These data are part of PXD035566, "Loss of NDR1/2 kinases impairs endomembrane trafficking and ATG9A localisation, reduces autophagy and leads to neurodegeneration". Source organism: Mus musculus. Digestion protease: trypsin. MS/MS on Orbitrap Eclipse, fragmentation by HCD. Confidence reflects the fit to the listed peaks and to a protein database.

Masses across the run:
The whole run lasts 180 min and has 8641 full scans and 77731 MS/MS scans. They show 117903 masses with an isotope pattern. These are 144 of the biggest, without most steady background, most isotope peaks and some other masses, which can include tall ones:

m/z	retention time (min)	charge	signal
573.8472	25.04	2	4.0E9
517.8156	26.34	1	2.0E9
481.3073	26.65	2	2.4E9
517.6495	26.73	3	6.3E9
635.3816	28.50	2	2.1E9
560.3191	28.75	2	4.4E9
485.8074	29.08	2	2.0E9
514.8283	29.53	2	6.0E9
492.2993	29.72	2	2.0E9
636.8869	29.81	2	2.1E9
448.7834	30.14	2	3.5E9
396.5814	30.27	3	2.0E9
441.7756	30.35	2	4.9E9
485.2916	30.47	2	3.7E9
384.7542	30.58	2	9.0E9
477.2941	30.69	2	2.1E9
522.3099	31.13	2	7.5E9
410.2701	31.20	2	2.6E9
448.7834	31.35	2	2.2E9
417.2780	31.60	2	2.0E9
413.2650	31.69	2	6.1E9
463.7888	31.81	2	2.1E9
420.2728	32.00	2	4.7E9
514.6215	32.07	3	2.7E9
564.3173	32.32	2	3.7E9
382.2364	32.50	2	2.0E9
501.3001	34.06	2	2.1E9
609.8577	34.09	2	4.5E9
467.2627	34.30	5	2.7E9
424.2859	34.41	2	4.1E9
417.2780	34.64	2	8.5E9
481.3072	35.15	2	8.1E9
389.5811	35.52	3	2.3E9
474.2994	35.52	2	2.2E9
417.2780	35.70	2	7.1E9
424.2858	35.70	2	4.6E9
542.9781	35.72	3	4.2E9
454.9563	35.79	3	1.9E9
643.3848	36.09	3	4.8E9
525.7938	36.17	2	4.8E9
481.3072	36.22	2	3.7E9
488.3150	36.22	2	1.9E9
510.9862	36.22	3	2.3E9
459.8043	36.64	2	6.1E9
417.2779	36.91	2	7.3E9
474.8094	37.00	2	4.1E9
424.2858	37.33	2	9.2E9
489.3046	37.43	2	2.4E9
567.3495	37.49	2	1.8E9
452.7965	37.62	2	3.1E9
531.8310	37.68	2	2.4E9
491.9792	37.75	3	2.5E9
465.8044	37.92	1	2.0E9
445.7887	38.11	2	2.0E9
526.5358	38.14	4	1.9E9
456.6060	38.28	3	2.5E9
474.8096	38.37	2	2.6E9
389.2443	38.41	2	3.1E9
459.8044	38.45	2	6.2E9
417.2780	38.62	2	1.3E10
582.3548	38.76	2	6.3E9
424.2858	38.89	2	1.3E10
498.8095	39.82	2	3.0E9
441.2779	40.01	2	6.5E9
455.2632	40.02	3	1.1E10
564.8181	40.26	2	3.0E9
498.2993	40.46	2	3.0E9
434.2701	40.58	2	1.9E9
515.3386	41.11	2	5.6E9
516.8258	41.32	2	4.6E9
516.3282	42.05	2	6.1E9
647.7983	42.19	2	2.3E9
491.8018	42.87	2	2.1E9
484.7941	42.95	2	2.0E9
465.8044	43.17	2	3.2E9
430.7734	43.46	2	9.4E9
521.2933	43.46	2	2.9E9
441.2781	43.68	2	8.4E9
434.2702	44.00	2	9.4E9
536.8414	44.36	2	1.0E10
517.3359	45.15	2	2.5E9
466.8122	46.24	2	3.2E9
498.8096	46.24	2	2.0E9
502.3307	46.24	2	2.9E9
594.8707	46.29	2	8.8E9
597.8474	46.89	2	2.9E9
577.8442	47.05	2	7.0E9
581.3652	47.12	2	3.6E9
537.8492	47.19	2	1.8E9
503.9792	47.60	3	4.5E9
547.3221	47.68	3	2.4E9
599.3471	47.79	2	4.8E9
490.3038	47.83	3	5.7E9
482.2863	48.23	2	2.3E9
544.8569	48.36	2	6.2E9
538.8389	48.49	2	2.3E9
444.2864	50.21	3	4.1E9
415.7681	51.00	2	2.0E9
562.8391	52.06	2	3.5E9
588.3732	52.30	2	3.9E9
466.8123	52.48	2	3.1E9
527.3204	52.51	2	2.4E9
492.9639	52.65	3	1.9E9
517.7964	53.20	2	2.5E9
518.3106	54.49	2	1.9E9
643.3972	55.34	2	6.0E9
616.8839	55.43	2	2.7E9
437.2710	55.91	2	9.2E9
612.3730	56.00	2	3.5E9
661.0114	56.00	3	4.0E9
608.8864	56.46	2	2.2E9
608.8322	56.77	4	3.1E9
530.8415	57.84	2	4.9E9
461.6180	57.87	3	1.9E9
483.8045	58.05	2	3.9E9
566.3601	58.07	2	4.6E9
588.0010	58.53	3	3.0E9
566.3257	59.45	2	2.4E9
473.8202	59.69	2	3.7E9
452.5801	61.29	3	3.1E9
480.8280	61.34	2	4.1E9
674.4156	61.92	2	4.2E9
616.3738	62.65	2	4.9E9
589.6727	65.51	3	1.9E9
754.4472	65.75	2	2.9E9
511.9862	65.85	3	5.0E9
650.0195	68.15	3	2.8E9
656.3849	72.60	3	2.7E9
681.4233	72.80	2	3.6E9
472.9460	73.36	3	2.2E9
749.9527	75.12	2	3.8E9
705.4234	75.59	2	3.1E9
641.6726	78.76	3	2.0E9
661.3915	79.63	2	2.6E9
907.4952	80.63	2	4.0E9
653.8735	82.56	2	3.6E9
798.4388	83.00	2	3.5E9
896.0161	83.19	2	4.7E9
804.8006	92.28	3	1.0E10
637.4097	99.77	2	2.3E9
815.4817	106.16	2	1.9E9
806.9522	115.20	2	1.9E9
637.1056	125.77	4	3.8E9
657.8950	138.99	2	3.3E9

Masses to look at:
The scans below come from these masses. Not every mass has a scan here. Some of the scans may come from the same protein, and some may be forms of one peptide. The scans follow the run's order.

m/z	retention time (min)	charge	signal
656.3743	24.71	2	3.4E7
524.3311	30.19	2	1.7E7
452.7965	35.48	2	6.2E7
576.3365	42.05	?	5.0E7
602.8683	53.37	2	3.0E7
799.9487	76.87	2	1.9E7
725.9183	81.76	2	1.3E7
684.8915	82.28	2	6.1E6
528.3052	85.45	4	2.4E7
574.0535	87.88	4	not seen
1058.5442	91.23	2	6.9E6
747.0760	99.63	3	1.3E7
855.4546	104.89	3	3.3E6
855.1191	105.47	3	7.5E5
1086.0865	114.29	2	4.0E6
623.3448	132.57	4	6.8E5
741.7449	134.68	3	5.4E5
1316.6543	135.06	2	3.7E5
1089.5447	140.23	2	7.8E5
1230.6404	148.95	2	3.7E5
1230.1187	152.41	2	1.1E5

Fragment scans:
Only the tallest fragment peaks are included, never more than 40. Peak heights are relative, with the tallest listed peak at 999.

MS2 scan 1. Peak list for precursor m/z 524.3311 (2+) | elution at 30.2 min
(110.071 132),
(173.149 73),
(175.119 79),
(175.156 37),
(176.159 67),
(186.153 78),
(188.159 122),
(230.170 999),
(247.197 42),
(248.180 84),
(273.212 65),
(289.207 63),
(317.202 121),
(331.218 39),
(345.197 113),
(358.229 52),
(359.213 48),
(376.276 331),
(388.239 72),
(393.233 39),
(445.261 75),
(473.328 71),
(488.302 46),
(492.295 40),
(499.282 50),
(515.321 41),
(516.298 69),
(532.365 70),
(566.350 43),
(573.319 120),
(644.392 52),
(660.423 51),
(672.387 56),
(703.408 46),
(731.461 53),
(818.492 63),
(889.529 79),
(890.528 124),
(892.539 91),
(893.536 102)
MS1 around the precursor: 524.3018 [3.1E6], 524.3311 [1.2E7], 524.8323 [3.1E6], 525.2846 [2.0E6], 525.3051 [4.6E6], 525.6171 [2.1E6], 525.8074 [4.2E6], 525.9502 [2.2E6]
Fragment annotation:
  230.170 whole tag
  289.207 a1
  317.202 b1
  376.276 y1
  388.239 b2
  445.261 b3
  488.302 a4
  515.321 precursor-H2O^2
  516.298 b4
  532.365 y3
  573.319 b5
  644.392 a6
  660.423 y5
  672.387 b6
  731.461 y6
Likeliest peptide: (tmt)-SAGAGVK(tmt)
Posterior probability: 99%

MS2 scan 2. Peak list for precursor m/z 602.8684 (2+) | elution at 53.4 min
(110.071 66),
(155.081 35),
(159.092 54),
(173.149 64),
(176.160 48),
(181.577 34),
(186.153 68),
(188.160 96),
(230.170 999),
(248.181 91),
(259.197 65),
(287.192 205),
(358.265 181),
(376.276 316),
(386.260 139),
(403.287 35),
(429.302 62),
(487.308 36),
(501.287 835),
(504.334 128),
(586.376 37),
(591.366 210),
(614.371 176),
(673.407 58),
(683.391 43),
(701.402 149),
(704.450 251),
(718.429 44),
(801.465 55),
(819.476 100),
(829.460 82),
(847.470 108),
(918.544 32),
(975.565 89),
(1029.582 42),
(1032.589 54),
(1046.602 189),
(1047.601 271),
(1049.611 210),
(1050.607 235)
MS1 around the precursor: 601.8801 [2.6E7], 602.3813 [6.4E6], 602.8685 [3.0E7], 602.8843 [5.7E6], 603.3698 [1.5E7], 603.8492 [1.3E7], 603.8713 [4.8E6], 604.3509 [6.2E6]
Fragment annotation:
  230.170 whole tag
  259.197 a1
  287.192 b1
  358.265 a2
  376.276 y1
  386.260 b2
  487.308 y2-NH3
  501.287 b3
  504.334 y2
  586.376 a4
  591.366 y3
  614.371 b4
  673.407 a5
  683.391 b5-H2O
  701.402 b5
  704.450 y4
  801.465 y5-H2O
  819.476 y5
  829.460 b6
  918.544 y6
Likeliest peptide: (tmt)-GVDLSQK(tmt)
Posterior probability: 99%

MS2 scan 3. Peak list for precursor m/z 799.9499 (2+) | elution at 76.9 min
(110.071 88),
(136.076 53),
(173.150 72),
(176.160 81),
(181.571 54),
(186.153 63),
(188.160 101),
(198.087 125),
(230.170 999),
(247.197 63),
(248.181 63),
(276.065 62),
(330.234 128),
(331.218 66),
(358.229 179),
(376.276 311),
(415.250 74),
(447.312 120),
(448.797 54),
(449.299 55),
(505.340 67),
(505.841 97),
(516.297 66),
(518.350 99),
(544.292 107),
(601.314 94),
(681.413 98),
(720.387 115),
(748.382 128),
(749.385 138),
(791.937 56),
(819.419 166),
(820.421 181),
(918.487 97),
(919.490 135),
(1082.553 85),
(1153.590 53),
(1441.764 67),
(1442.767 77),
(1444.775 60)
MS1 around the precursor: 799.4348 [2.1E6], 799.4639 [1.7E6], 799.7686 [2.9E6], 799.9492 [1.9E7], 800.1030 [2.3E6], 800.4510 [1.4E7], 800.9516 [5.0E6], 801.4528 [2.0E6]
Fragment annotation:
  136.076 Imm-Y
  230.170 whole tag
  330.234 a1
  358.229 b1
  376.276 y1
  415.250 b2
  447.312 y2
  516.297 a3
  518.350 y3
  544.292 b3
  601.314 b4
  681.413 y4
  720.387 a5
  748.382 b5
  819.419 b6
  918.487 b7
Likeliest peptide: (tmt)-QGEGFAVYAAK(tmt)
Posterior probability: 99%

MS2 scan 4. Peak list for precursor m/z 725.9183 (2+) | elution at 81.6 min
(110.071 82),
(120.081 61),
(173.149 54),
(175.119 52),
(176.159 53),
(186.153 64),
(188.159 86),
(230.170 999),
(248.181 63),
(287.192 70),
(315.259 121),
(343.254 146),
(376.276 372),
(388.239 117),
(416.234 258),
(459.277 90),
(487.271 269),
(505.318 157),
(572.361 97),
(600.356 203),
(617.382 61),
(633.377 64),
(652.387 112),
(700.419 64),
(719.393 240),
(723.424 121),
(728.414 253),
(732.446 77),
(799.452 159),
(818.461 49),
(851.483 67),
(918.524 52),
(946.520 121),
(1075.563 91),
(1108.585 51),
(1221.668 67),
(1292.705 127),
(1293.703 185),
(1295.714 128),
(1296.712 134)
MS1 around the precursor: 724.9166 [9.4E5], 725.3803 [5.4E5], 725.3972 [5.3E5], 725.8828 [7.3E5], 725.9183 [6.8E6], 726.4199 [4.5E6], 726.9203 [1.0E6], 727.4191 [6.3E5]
Fragment annotation:
  120.081 Imm-F
  230.170 whole tag
  287.192 b1
  376.276 y1
  388.239 a2
  416.234 b2
  459.277 a3
  487.271 b3
  505.318 y2
  572.361 a4
  600.356 b4
  652.387 y3
  700.419 a5
  723.424 y4
  728.414 b5
  799.452 b6
  851.483 y5
  918.524 a7
  946.520 b7
  1075.563 b8
Likeliest peptide: (tmt)-GEALQAFEK(tmt)
Posterior probability: 99%

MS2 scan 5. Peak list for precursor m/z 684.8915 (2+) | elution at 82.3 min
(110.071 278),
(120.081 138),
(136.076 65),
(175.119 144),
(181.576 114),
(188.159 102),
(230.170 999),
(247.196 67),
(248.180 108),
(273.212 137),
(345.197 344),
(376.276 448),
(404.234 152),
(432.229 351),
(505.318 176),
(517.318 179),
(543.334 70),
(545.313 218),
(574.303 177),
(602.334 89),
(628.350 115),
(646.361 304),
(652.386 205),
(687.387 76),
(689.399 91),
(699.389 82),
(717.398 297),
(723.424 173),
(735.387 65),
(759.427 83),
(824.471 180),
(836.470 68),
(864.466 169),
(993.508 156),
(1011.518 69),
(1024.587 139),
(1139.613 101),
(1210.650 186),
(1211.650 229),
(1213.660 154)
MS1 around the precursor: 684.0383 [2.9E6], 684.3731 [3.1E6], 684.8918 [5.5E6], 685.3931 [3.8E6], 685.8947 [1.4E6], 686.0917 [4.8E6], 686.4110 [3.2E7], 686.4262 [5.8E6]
Fragment annotation:
  120.081 Imm-F
  230.170 whole tag
  345.197 b1
  376.276 y1
  404.234 a2
  432.229 b2
  505.318 y2
  517.318 a3
  545.313 b3
  628.350 b4-H2O
  646.361 b4
  652.386 y3
  689.399 a5
  699.389 b5-H2O
  717.398 b5
  723.424 y4
  824.471 y5
  836.470 a6
  864.466 b6
  993.508 b7
  1024.587 y7
Likeliest peptide: (tmt)-DSLTAFEK(tmt)
Posterior probability: 99%

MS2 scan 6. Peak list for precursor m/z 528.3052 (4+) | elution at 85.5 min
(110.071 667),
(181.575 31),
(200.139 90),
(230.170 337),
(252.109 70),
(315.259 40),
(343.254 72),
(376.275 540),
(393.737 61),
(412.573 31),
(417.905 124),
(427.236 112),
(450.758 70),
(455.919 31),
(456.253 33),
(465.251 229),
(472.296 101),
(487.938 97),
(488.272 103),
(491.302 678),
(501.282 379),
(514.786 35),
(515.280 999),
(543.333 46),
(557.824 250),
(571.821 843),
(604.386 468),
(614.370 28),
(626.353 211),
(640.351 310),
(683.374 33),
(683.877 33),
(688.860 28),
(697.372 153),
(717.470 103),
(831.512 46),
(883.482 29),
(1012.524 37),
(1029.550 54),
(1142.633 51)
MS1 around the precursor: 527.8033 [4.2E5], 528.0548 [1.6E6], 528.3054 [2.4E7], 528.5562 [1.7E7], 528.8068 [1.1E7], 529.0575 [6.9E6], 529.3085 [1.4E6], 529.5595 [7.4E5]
Fragment annotation:
  110.071 Imm-H
  230.170 whole tag
  252.109 int(HN)
  315.259 a1
  343.254 b1
  376.275 y1
  393.737 b5^2
  427.236 b9^3
  450.758 b6^2
  465.251 b10^3
  472.296 b2
  491.302 y2
  515.280 b7^2
  543.333 b3
  571.821 b8^2
  604.386 y3
  640.351 b9^2
  688.860 b10-NH3^2
  697.372 b10^2
  717.470 y4
  831.512 y5
  883.482 b6-NH3
  1012.524 b7-NH3
  1029.550 b7
  1142.633 b8
Likeliest peptide: (tmt)-IEASRNELHNLLDK(tmt)
Posterior probability: 99%

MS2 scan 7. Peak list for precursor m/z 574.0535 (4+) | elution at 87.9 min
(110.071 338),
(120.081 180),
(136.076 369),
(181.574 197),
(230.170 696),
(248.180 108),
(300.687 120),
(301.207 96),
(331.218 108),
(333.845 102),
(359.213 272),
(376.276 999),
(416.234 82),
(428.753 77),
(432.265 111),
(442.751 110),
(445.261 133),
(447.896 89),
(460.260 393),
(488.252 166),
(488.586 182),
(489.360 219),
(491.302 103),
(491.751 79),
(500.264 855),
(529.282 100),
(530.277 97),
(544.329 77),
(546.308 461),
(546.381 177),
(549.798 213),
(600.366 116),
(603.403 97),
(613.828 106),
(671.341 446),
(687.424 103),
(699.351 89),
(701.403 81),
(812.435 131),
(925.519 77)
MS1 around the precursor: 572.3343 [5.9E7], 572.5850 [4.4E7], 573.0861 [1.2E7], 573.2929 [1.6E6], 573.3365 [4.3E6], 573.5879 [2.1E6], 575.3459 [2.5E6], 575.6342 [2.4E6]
Fragment annotation:
  110.071 Imm-H
  120.081 Imm-F
  136.076 Imm-Y
  230.170 whole tag
  300.687 b3^2
  333.845 b6^3
  376.276 y1
  442.751 b5^2
  447.896 b9^3
  489.360 y2
  491.751 b6-NH3^2
  500.264 b6^2
  549.798 b7^2
  600.366 b3
  603.403 y3
  613.828 b8^2
  671.341 b9^2
  701.403 y4-NH3
Likeliest peptide: (tmt)-RVDFHDVQDYADNIK(tmt)
Posterior probability: 99%

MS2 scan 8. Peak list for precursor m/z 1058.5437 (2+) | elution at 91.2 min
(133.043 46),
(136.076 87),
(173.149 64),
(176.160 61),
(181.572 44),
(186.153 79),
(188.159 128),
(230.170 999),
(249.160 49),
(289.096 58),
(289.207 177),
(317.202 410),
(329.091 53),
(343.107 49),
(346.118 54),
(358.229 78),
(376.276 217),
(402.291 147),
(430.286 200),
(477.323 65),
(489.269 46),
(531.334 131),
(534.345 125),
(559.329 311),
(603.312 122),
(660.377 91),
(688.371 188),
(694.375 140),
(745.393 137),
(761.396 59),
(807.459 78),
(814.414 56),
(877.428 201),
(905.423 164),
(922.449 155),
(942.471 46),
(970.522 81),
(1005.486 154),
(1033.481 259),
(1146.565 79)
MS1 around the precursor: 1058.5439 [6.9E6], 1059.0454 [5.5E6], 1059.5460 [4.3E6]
Fragment annotation:
  133.043 Imm-C(cam)
  136.076 Imm-Y
  230.170 whole tag
  289.096 int(C(cam)Q)
  289.207 a1
  317.202 b1
  346.118 int(GC(cam)Q)
  376.276 y1
  402.291 a2
  430.286 b2
  477.323 y2
  531.334 a3
  534.345 y3
  559.329 b3
  660.377 a4
  688.371 b4
  694.375 y4
  745.393 b5
  807.459 y5
  877.428 a6
  905.423 b6
  970.522 y6
  1005.486 a7
  1033.481 b7
  1146.565 b8
Likeliest peptide: (tmt)-SLEEGC(cam)QIYLC(cam)GTK(tmt)
Posterior probability: 99%

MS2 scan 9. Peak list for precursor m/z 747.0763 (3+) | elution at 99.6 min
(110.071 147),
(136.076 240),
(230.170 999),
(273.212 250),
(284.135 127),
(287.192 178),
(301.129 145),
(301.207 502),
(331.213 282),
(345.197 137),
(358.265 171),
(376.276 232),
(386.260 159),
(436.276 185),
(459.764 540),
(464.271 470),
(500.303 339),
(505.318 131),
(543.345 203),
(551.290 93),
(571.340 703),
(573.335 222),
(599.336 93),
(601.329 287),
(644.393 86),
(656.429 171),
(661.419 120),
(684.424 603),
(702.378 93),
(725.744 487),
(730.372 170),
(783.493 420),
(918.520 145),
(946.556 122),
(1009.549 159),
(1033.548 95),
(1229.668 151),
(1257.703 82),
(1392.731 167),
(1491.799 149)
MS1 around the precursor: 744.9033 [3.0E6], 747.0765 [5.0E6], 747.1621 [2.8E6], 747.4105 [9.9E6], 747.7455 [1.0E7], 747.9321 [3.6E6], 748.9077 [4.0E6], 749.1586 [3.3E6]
Fragment annotation:
  136.076 Imm-Y
  230.170 whole tag
  287.192 b1
  331.213 y3^2
  358.265 a2
  376.276 y1
  386.260 b2
  459.764 y6^2
  500.303 b3
  505.318 y2
  543.345 a4
  571.340 b4
  644.393 y3-NH3
  656.429 a5
  661.419 y3
  684.424 b5
  725.744 precursor-CH4SO^3
  783.493 b6
  918.520 y6
  946.556 b7
  1033.548 y7
  1229.668 y9-CH4SO
  1257.703 b10-CH4SO
  1392.731 b11
  1491.799 y11-CH4SO
Likeliest peptide: (tmt)-GVNAIVYM(ox)IDAADREK(tmt)
Posterior probability: 99%

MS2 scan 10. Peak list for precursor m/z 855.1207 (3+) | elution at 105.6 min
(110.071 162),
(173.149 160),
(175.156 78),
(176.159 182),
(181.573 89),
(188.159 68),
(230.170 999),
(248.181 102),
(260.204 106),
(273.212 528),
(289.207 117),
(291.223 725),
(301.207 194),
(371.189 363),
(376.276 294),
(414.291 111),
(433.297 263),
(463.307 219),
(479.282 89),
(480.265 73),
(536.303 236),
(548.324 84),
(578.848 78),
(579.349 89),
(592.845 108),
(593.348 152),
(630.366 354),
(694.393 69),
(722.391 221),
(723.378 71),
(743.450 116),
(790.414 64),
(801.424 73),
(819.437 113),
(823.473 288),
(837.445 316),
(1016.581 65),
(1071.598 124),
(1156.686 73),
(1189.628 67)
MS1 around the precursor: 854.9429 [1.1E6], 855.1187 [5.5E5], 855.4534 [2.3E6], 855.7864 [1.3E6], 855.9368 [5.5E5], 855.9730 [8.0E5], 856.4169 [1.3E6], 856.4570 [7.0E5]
Fragment annotation:
  230.170 whole tag
  376.276 y1
  433.297 y2
  479.282 b6^2
  536.303 b7^2
  548.324 y3
  592.845 b8^2
  593.348 b8^2 isotope
  1071.598 b7
Likeliest peptide: (tmt)-VREITENLMATGDLDQDGK(tmt)
Posterior probability: 90%

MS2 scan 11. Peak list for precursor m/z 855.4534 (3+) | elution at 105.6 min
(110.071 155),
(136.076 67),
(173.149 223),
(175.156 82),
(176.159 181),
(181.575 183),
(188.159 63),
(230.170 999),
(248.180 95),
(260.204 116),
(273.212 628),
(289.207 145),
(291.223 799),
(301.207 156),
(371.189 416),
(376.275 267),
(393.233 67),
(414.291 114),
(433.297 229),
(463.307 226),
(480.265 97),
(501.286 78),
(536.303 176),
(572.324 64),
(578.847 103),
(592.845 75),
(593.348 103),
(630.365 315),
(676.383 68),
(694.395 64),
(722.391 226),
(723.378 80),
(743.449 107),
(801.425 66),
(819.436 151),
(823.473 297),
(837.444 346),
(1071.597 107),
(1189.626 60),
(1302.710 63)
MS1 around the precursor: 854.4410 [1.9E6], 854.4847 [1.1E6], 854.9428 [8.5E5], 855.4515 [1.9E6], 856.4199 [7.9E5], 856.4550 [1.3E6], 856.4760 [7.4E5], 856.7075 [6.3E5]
Fragment annotation:
  230.170 whole tag
  376.275 y1
  433.297 y2
  536.303 b7^2
  592.845 b8^2
  593.348 b8^2 isotope
  676.383 y4
  1071.597 b7
Likeliest peptide: (tmt)-VREITENLMATGDLDQDGK(tmt) with an M+1 precursor
Posterior probability: 85%
Other possibilities: something else (confidence 15%)

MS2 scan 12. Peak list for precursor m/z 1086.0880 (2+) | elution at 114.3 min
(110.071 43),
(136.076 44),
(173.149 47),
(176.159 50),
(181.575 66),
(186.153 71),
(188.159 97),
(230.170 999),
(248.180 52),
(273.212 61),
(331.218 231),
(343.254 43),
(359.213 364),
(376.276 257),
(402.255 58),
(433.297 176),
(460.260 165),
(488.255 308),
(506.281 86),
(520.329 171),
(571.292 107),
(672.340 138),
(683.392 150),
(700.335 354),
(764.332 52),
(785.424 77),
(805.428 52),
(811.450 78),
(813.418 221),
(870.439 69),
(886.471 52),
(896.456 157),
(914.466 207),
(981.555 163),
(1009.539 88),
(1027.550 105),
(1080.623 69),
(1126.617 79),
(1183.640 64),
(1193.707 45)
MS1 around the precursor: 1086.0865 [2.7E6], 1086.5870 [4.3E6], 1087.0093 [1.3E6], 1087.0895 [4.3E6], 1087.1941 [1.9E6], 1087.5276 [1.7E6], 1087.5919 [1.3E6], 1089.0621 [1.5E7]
Fragment annotation:
  136.076 Imm-Y
  230.170 whole tag
  331.218 a1
  359.213 b1
  376.276 y1
  433.297 y2
  460.260 a2
  488.255 b2
  520.329 y3
  571.292 b3-CH4SO
  683.392 y4
  700.335 b4-CH4SO
  764.332 b4
  811.450 y5
  813.418 b5-CH4SO
  914.466 b6-CH4SO
  981.555 y7
  1027.550 b7-CH4SO
  1080.623 y8
  1126.617 b8-CH4SO
  1183.640 b9-CH4SO
  1193.707 y9
Likeliest peptide: (tmt)-EEM(ox)ELTLVGLQYSGK(tmt)
Posterior probability: 99%

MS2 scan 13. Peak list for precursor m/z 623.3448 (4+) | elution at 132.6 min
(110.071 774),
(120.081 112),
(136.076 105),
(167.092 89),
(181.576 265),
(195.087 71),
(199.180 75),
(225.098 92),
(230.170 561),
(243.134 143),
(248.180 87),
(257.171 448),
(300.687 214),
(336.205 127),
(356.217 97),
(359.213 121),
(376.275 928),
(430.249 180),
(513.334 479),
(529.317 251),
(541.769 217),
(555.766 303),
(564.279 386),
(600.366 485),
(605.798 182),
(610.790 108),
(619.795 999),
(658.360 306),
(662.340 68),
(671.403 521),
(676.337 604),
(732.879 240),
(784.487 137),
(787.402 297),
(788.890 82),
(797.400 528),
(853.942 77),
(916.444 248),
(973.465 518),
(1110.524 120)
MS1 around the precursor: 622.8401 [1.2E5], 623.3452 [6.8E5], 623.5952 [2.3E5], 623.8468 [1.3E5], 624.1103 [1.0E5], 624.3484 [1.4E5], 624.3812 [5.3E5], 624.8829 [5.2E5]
Fragment annotation:
  110.071 Imm-H
  167.092 int(GH-CO)
  195.087 int(GH)
  225.098 int(SH)
  230.170 whole tag
  243.134 int(LE)
  257.171 y2^2
  300.687 y3^2
  336.205 y4^2
  356.217 int(LLE)
  359.213 b1
  376.275 y1
  430.249 b2
  513.334 y2
  529.317 b3
  555.766 b8^2
  600.366 y3
  610.790 b9-H2O^2
  619.795 b9^2
  658.360 b4
  671.403 y4
  676.337 b10^2
  732.879 b11^2
  784.487 y5
  787.402 b5
  788.890 b12-NH3^2
  797.400 b12^2
  853.942 b13^2
  916.444 b6
  973.465 b7
  1110.524 b8
Likeliest peptide: (tmt)-EAVEEEGHQLLELIASHK(tmt)
Posterior probability: 99%

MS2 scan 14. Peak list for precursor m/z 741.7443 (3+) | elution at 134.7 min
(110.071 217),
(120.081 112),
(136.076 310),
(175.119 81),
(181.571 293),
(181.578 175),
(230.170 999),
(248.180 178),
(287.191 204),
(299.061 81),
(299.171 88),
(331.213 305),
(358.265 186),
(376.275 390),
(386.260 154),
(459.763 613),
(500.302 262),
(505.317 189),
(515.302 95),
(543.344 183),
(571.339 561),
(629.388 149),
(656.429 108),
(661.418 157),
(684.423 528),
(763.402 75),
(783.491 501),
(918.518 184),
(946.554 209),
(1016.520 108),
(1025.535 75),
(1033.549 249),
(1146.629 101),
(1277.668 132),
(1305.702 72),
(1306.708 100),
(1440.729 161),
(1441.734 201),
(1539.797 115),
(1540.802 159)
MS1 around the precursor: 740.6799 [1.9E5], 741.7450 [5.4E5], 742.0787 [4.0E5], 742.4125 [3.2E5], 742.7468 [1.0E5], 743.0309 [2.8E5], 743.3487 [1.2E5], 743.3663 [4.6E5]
Against scan 9, this peptide measures about 16.00 Da lighter. The peaks in common include scan 9's b7, y1, y2, y3, y3^2, y6, y6^2 and y7.
Fragment annotation:
  136.076 Imm-Y
  230.170 whole tag
  287.191 b1
  299.171 int(NAI)
  331.213 y3^2
  358.265 a2
  376.275 y1
  386.260 b2
  459.763 y6^2
  500.302 b3
  505.317 y2
  543.344 a4
  571.339 b4
  656.429 a5
  661.418 y3
  684.423 b5
  783.491 b6
  918.518 y6
  946.554 b7
  1016.520 y7-NH3
  1033.549 y7
  1146.629 y8
  1277.668 y9
  1305.702 b10
  1306.708 b10 isotope
  1440.729 y10
  1441.734 y10 isotope
  1539.797 y11
  1540.802 y11 isotope
Likeliest peptide: (tmt)-GVNAIVYMIDAADREK(tmt)
Posterior probability: 99%

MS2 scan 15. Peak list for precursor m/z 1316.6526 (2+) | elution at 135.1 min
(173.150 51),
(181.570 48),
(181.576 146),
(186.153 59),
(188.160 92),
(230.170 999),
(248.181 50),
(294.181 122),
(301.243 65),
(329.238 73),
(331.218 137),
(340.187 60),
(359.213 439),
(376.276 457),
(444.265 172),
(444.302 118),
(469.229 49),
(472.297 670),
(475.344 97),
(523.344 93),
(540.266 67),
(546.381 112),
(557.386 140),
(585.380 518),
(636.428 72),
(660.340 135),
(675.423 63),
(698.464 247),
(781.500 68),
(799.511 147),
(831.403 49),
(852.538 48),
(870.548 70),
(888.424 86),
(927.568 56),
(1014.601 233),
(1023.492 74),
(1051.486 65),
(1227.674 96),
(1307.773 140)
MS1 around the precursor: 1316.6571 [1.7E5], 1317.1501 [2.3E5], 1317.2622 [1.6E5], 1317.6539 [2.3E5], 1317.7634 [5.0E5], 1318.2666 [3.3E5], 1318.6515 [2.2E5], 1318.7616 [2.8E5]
Fragment annotation:
  230.170 whole tag
  301.243 a1
  329.238 b1
  376.276 y1
  444.265 b2
  523.344 y2
  636.428 y3
  660.340 b4
  831.403 b6
  888.424 b7
  1023.492 a8
  1051.486 b8
Likeliest peptide: (tmt)-VDTDGNGYISC(cam)NELNDLFK(tmt)
Posterior probability: 99%
Probably co-isolated: (tmt)-ELIITAGGENVPPVPIEEAVK(tmt) (2+, m/z 1317.26): b2 472.297, y2 475.344, y3 546.381, b3 585.380, y4 675.423, b4 698.464, b5 799.511, b6 870.548, b7 927.568, y7 1014.601, b10 1227.674, y10 1307.773

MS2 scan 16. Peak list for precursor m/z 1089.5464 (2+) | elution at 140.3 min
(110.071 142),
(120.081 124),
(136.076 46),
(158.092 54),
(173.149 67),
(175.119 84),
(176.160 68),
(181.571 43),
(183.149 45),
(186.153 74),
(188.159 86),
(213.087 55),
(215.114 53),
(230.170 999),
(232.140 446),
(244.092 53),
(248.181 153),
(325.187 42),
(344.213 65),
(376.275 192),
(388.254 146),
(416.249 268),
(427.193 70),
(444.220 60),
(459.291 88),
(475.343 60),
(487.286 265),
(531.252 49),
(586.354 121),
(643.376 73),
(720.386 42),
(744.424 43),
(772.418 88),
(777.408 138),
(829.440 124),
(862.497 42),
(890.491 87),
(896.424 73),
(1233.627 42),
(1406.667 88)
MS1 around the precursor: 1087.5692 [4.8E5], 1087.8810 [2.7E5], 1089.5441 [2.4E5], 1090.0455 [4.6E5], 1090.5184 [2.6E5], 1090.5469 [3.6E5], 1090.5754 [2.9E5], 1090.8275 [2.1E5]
Fragment annotation:
  120.081 Imm-F
  158.092 y1-NH3
  175.119 y1
  213.087 int(PD)
  215.114 y2-NH3
  230.170 whole tag
  232.140 y2
  244.092 int(NE)
  325.187 int(PLN)
  388.254 a1
  416.249 b1
  427.193 y4-NH3
  444.220 y4
  459.291 a2
  487.286 b2
  531.252 y5
  586.354 b3
  643.376 b4
  744.424 a5
  772.418 b5
  829.440 b6
  896.424 y8
  1406.667 y13
Likeliest peptide: (tmt)-WAVGEGPLNEFAFSPDGR
Posterior probability: 99%

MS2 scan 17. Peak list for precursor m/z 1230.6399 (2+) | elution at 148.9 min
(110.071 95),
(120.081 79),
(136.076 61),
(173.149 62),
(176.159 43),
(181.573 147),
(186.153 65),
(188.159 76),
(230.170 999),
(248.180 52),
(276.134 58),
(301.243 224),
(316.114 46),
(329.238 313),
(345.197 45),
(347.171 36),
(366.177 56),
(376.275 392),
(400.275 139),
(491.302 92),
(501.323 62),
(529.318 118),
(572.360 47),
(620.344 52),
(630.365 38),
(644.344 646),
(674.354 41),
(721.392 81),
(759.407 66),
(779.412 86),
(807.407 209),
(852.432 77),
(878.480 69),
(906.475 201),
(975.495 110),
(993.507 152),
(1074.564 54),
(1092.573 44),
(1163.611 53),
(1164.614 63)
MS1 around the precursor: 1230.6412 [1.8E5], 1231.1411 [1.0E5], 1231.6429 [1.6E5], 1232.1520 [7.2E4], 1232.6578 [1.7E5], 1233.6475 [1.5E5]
Fragment annotation:
  120.081 Imm-F
  136.076 Imm-Y
  230.170 whole tag
  276.134 int(FQ)
  301.243 a1
  316.114 int(AED)
  329.238 b1
  347.171 int(AFQ)
  376.275 y1
  400.275 b2
  491.302 y2
  501.323 a3
  529.318 b3
  620.344 y3
  644.344 b4
  721.392 y4
  779.412 a5
  807.407 b5
  852.432 y5
  878.480 a6
  906.475 b6
  975.495 b7-H2O
  993.507 b7
  1074.564 b8-H2O
  1092.573 b8
  1163.611 b9
  1164.614 b9 isotope
Likeliest peptide: (tmt)-VAEDYVSVAAFQVMTEDK(tmt)
Posterior probability: 99%

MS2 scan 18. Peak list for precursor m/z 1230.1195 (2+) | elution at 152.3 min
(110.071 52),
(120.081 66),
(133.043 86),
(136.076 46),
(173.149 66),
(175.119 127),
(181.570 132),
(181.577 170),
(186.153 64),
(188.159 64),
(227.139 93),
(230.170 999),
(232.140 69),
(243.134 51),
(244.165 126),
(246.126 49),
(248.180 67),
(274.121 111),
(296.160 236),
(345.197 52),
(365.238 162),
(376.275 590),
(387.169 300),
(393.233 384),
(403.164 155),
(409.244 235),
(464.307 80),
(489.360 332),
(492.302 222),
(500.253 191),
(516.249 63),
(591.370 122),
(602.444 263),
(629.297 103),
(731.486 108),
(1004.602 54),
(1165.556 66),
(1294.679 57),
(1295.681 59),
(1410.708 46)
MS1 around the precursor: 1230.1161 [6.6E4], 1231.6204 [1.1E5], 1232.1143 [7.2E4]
Fragment annotation:
  120.081 Imm-F
  136.076 Imm-Y
  175.119 y1
  230.170 whole tag
  232.140 y2
  365.238 a1
  393.233 b1
  464.307 a2
  492.302 b2
  591.370 b3
  1165.556 b9
  1294.679 y11
  1295.681 y11 isotope
Likeliest peptide: (tmt)-YVVTGGEDDLVTVWSFTEGR
Posterior probability: 90%

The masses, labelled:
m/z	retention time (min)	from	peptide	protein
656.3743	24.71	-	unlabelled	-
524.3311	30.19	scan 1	(tmt)-SAGAGVK(tmt)	Tacc1
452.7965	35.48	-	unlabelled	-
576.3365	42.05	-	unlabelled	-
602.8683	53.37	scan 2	(tmt)-GVDLSQK(tmt)	Rab24
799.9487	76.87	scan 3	(tmt)-QGEGFAVYAAK(tmt)	Dmwd
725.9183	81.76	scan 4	(tmt)-GEALQAFEK(tmt)	Map9
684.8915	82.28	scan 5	(tmt)-DSLTAFEK(tmt)	Map9
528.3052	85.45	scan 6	(tmt)-IEASRNELHNLLDK(tmt)	Arl8b
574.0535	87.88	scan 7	(tmt)-RVDFHDVQDYADNIK(tmt)	Rab24
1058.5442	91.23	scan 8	(tmt)-SLEEGC(cam)QIYLC(cam)GTK(tmt)	Rab24
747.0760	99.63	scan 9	(tmt)-GVNAIVYM(ox)IDAADREK(tmt)	Arl8b
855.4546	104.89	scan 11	(tmt)-VREITENLMATGDLDQDGK(tmt) with an M+1 precursor	Lcp1
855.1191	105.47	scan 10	(tmt)-VREITENLMATGDLDQDGK(tmt)	Lcp1
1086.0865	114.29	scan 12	(tmt)-EEM(ox)ELTLVGLQYSGK(tmt)	Arl8b (or a close relative)
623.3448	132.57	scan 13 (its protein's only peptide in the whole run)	(tmt)-EAVEEEGHQLLELIASHK(tmt)	Akap6 (rests on one peptide)
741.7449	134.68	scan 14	(tmt)-GVNAIVYMIDAADREK(tmt)	Arl8b
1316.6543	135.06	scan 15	(tmt)-VDTDGNGYISC(cam)NELNDLFK(tmt)	Lcp1
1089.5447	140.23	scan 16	(tmt)-WAVGEGPLNEFAFSPDGR	Dmwd
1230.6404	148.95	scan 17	(tmt)-VAEDYVSVAAFQVMTEDK(tmt)	Rab24
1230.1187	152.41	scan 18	(tmt)-YVVTGGEDDLVTVWSFTEGR	Dmwd

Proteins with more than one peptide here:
- Scans 2, 7, 8 and 17: 4 peptides of Ras-related protein Rab-24 (Rab24, P35290). These scans cover residues 108-121, 133-147 and 168-192 of its 203 residues.
- Scans 3, 16 and 18: 3 peptides of Dystrophia myotonica WD repeat-containing protein (Dmwd, Q08274). These scans cover residues 256-266, 277-294 and 337-356 of its 665 residues.
- Scans 4 and 5: 2 peptides of Microtubule-associated protein 9 (Map9, Q3TRR0). These scans cover residues 509-517 and 554-561 of its 646 residues.
- Scans 6, 9, 12 and 14: 3 peptides of ADP-ribosylation factor-like protein 8B (Arl8b, Q9CQW2). These scans cover residues 19-33 and 88-117 of its 186 residues. 1 of the peptides could also come from a close relative.
- Scans 10, 11 and 15: 2 peptides of Plastin-2 (Lcp1, Q61233). These scans cover residues 21-39 and 50-68 of its 627 residues.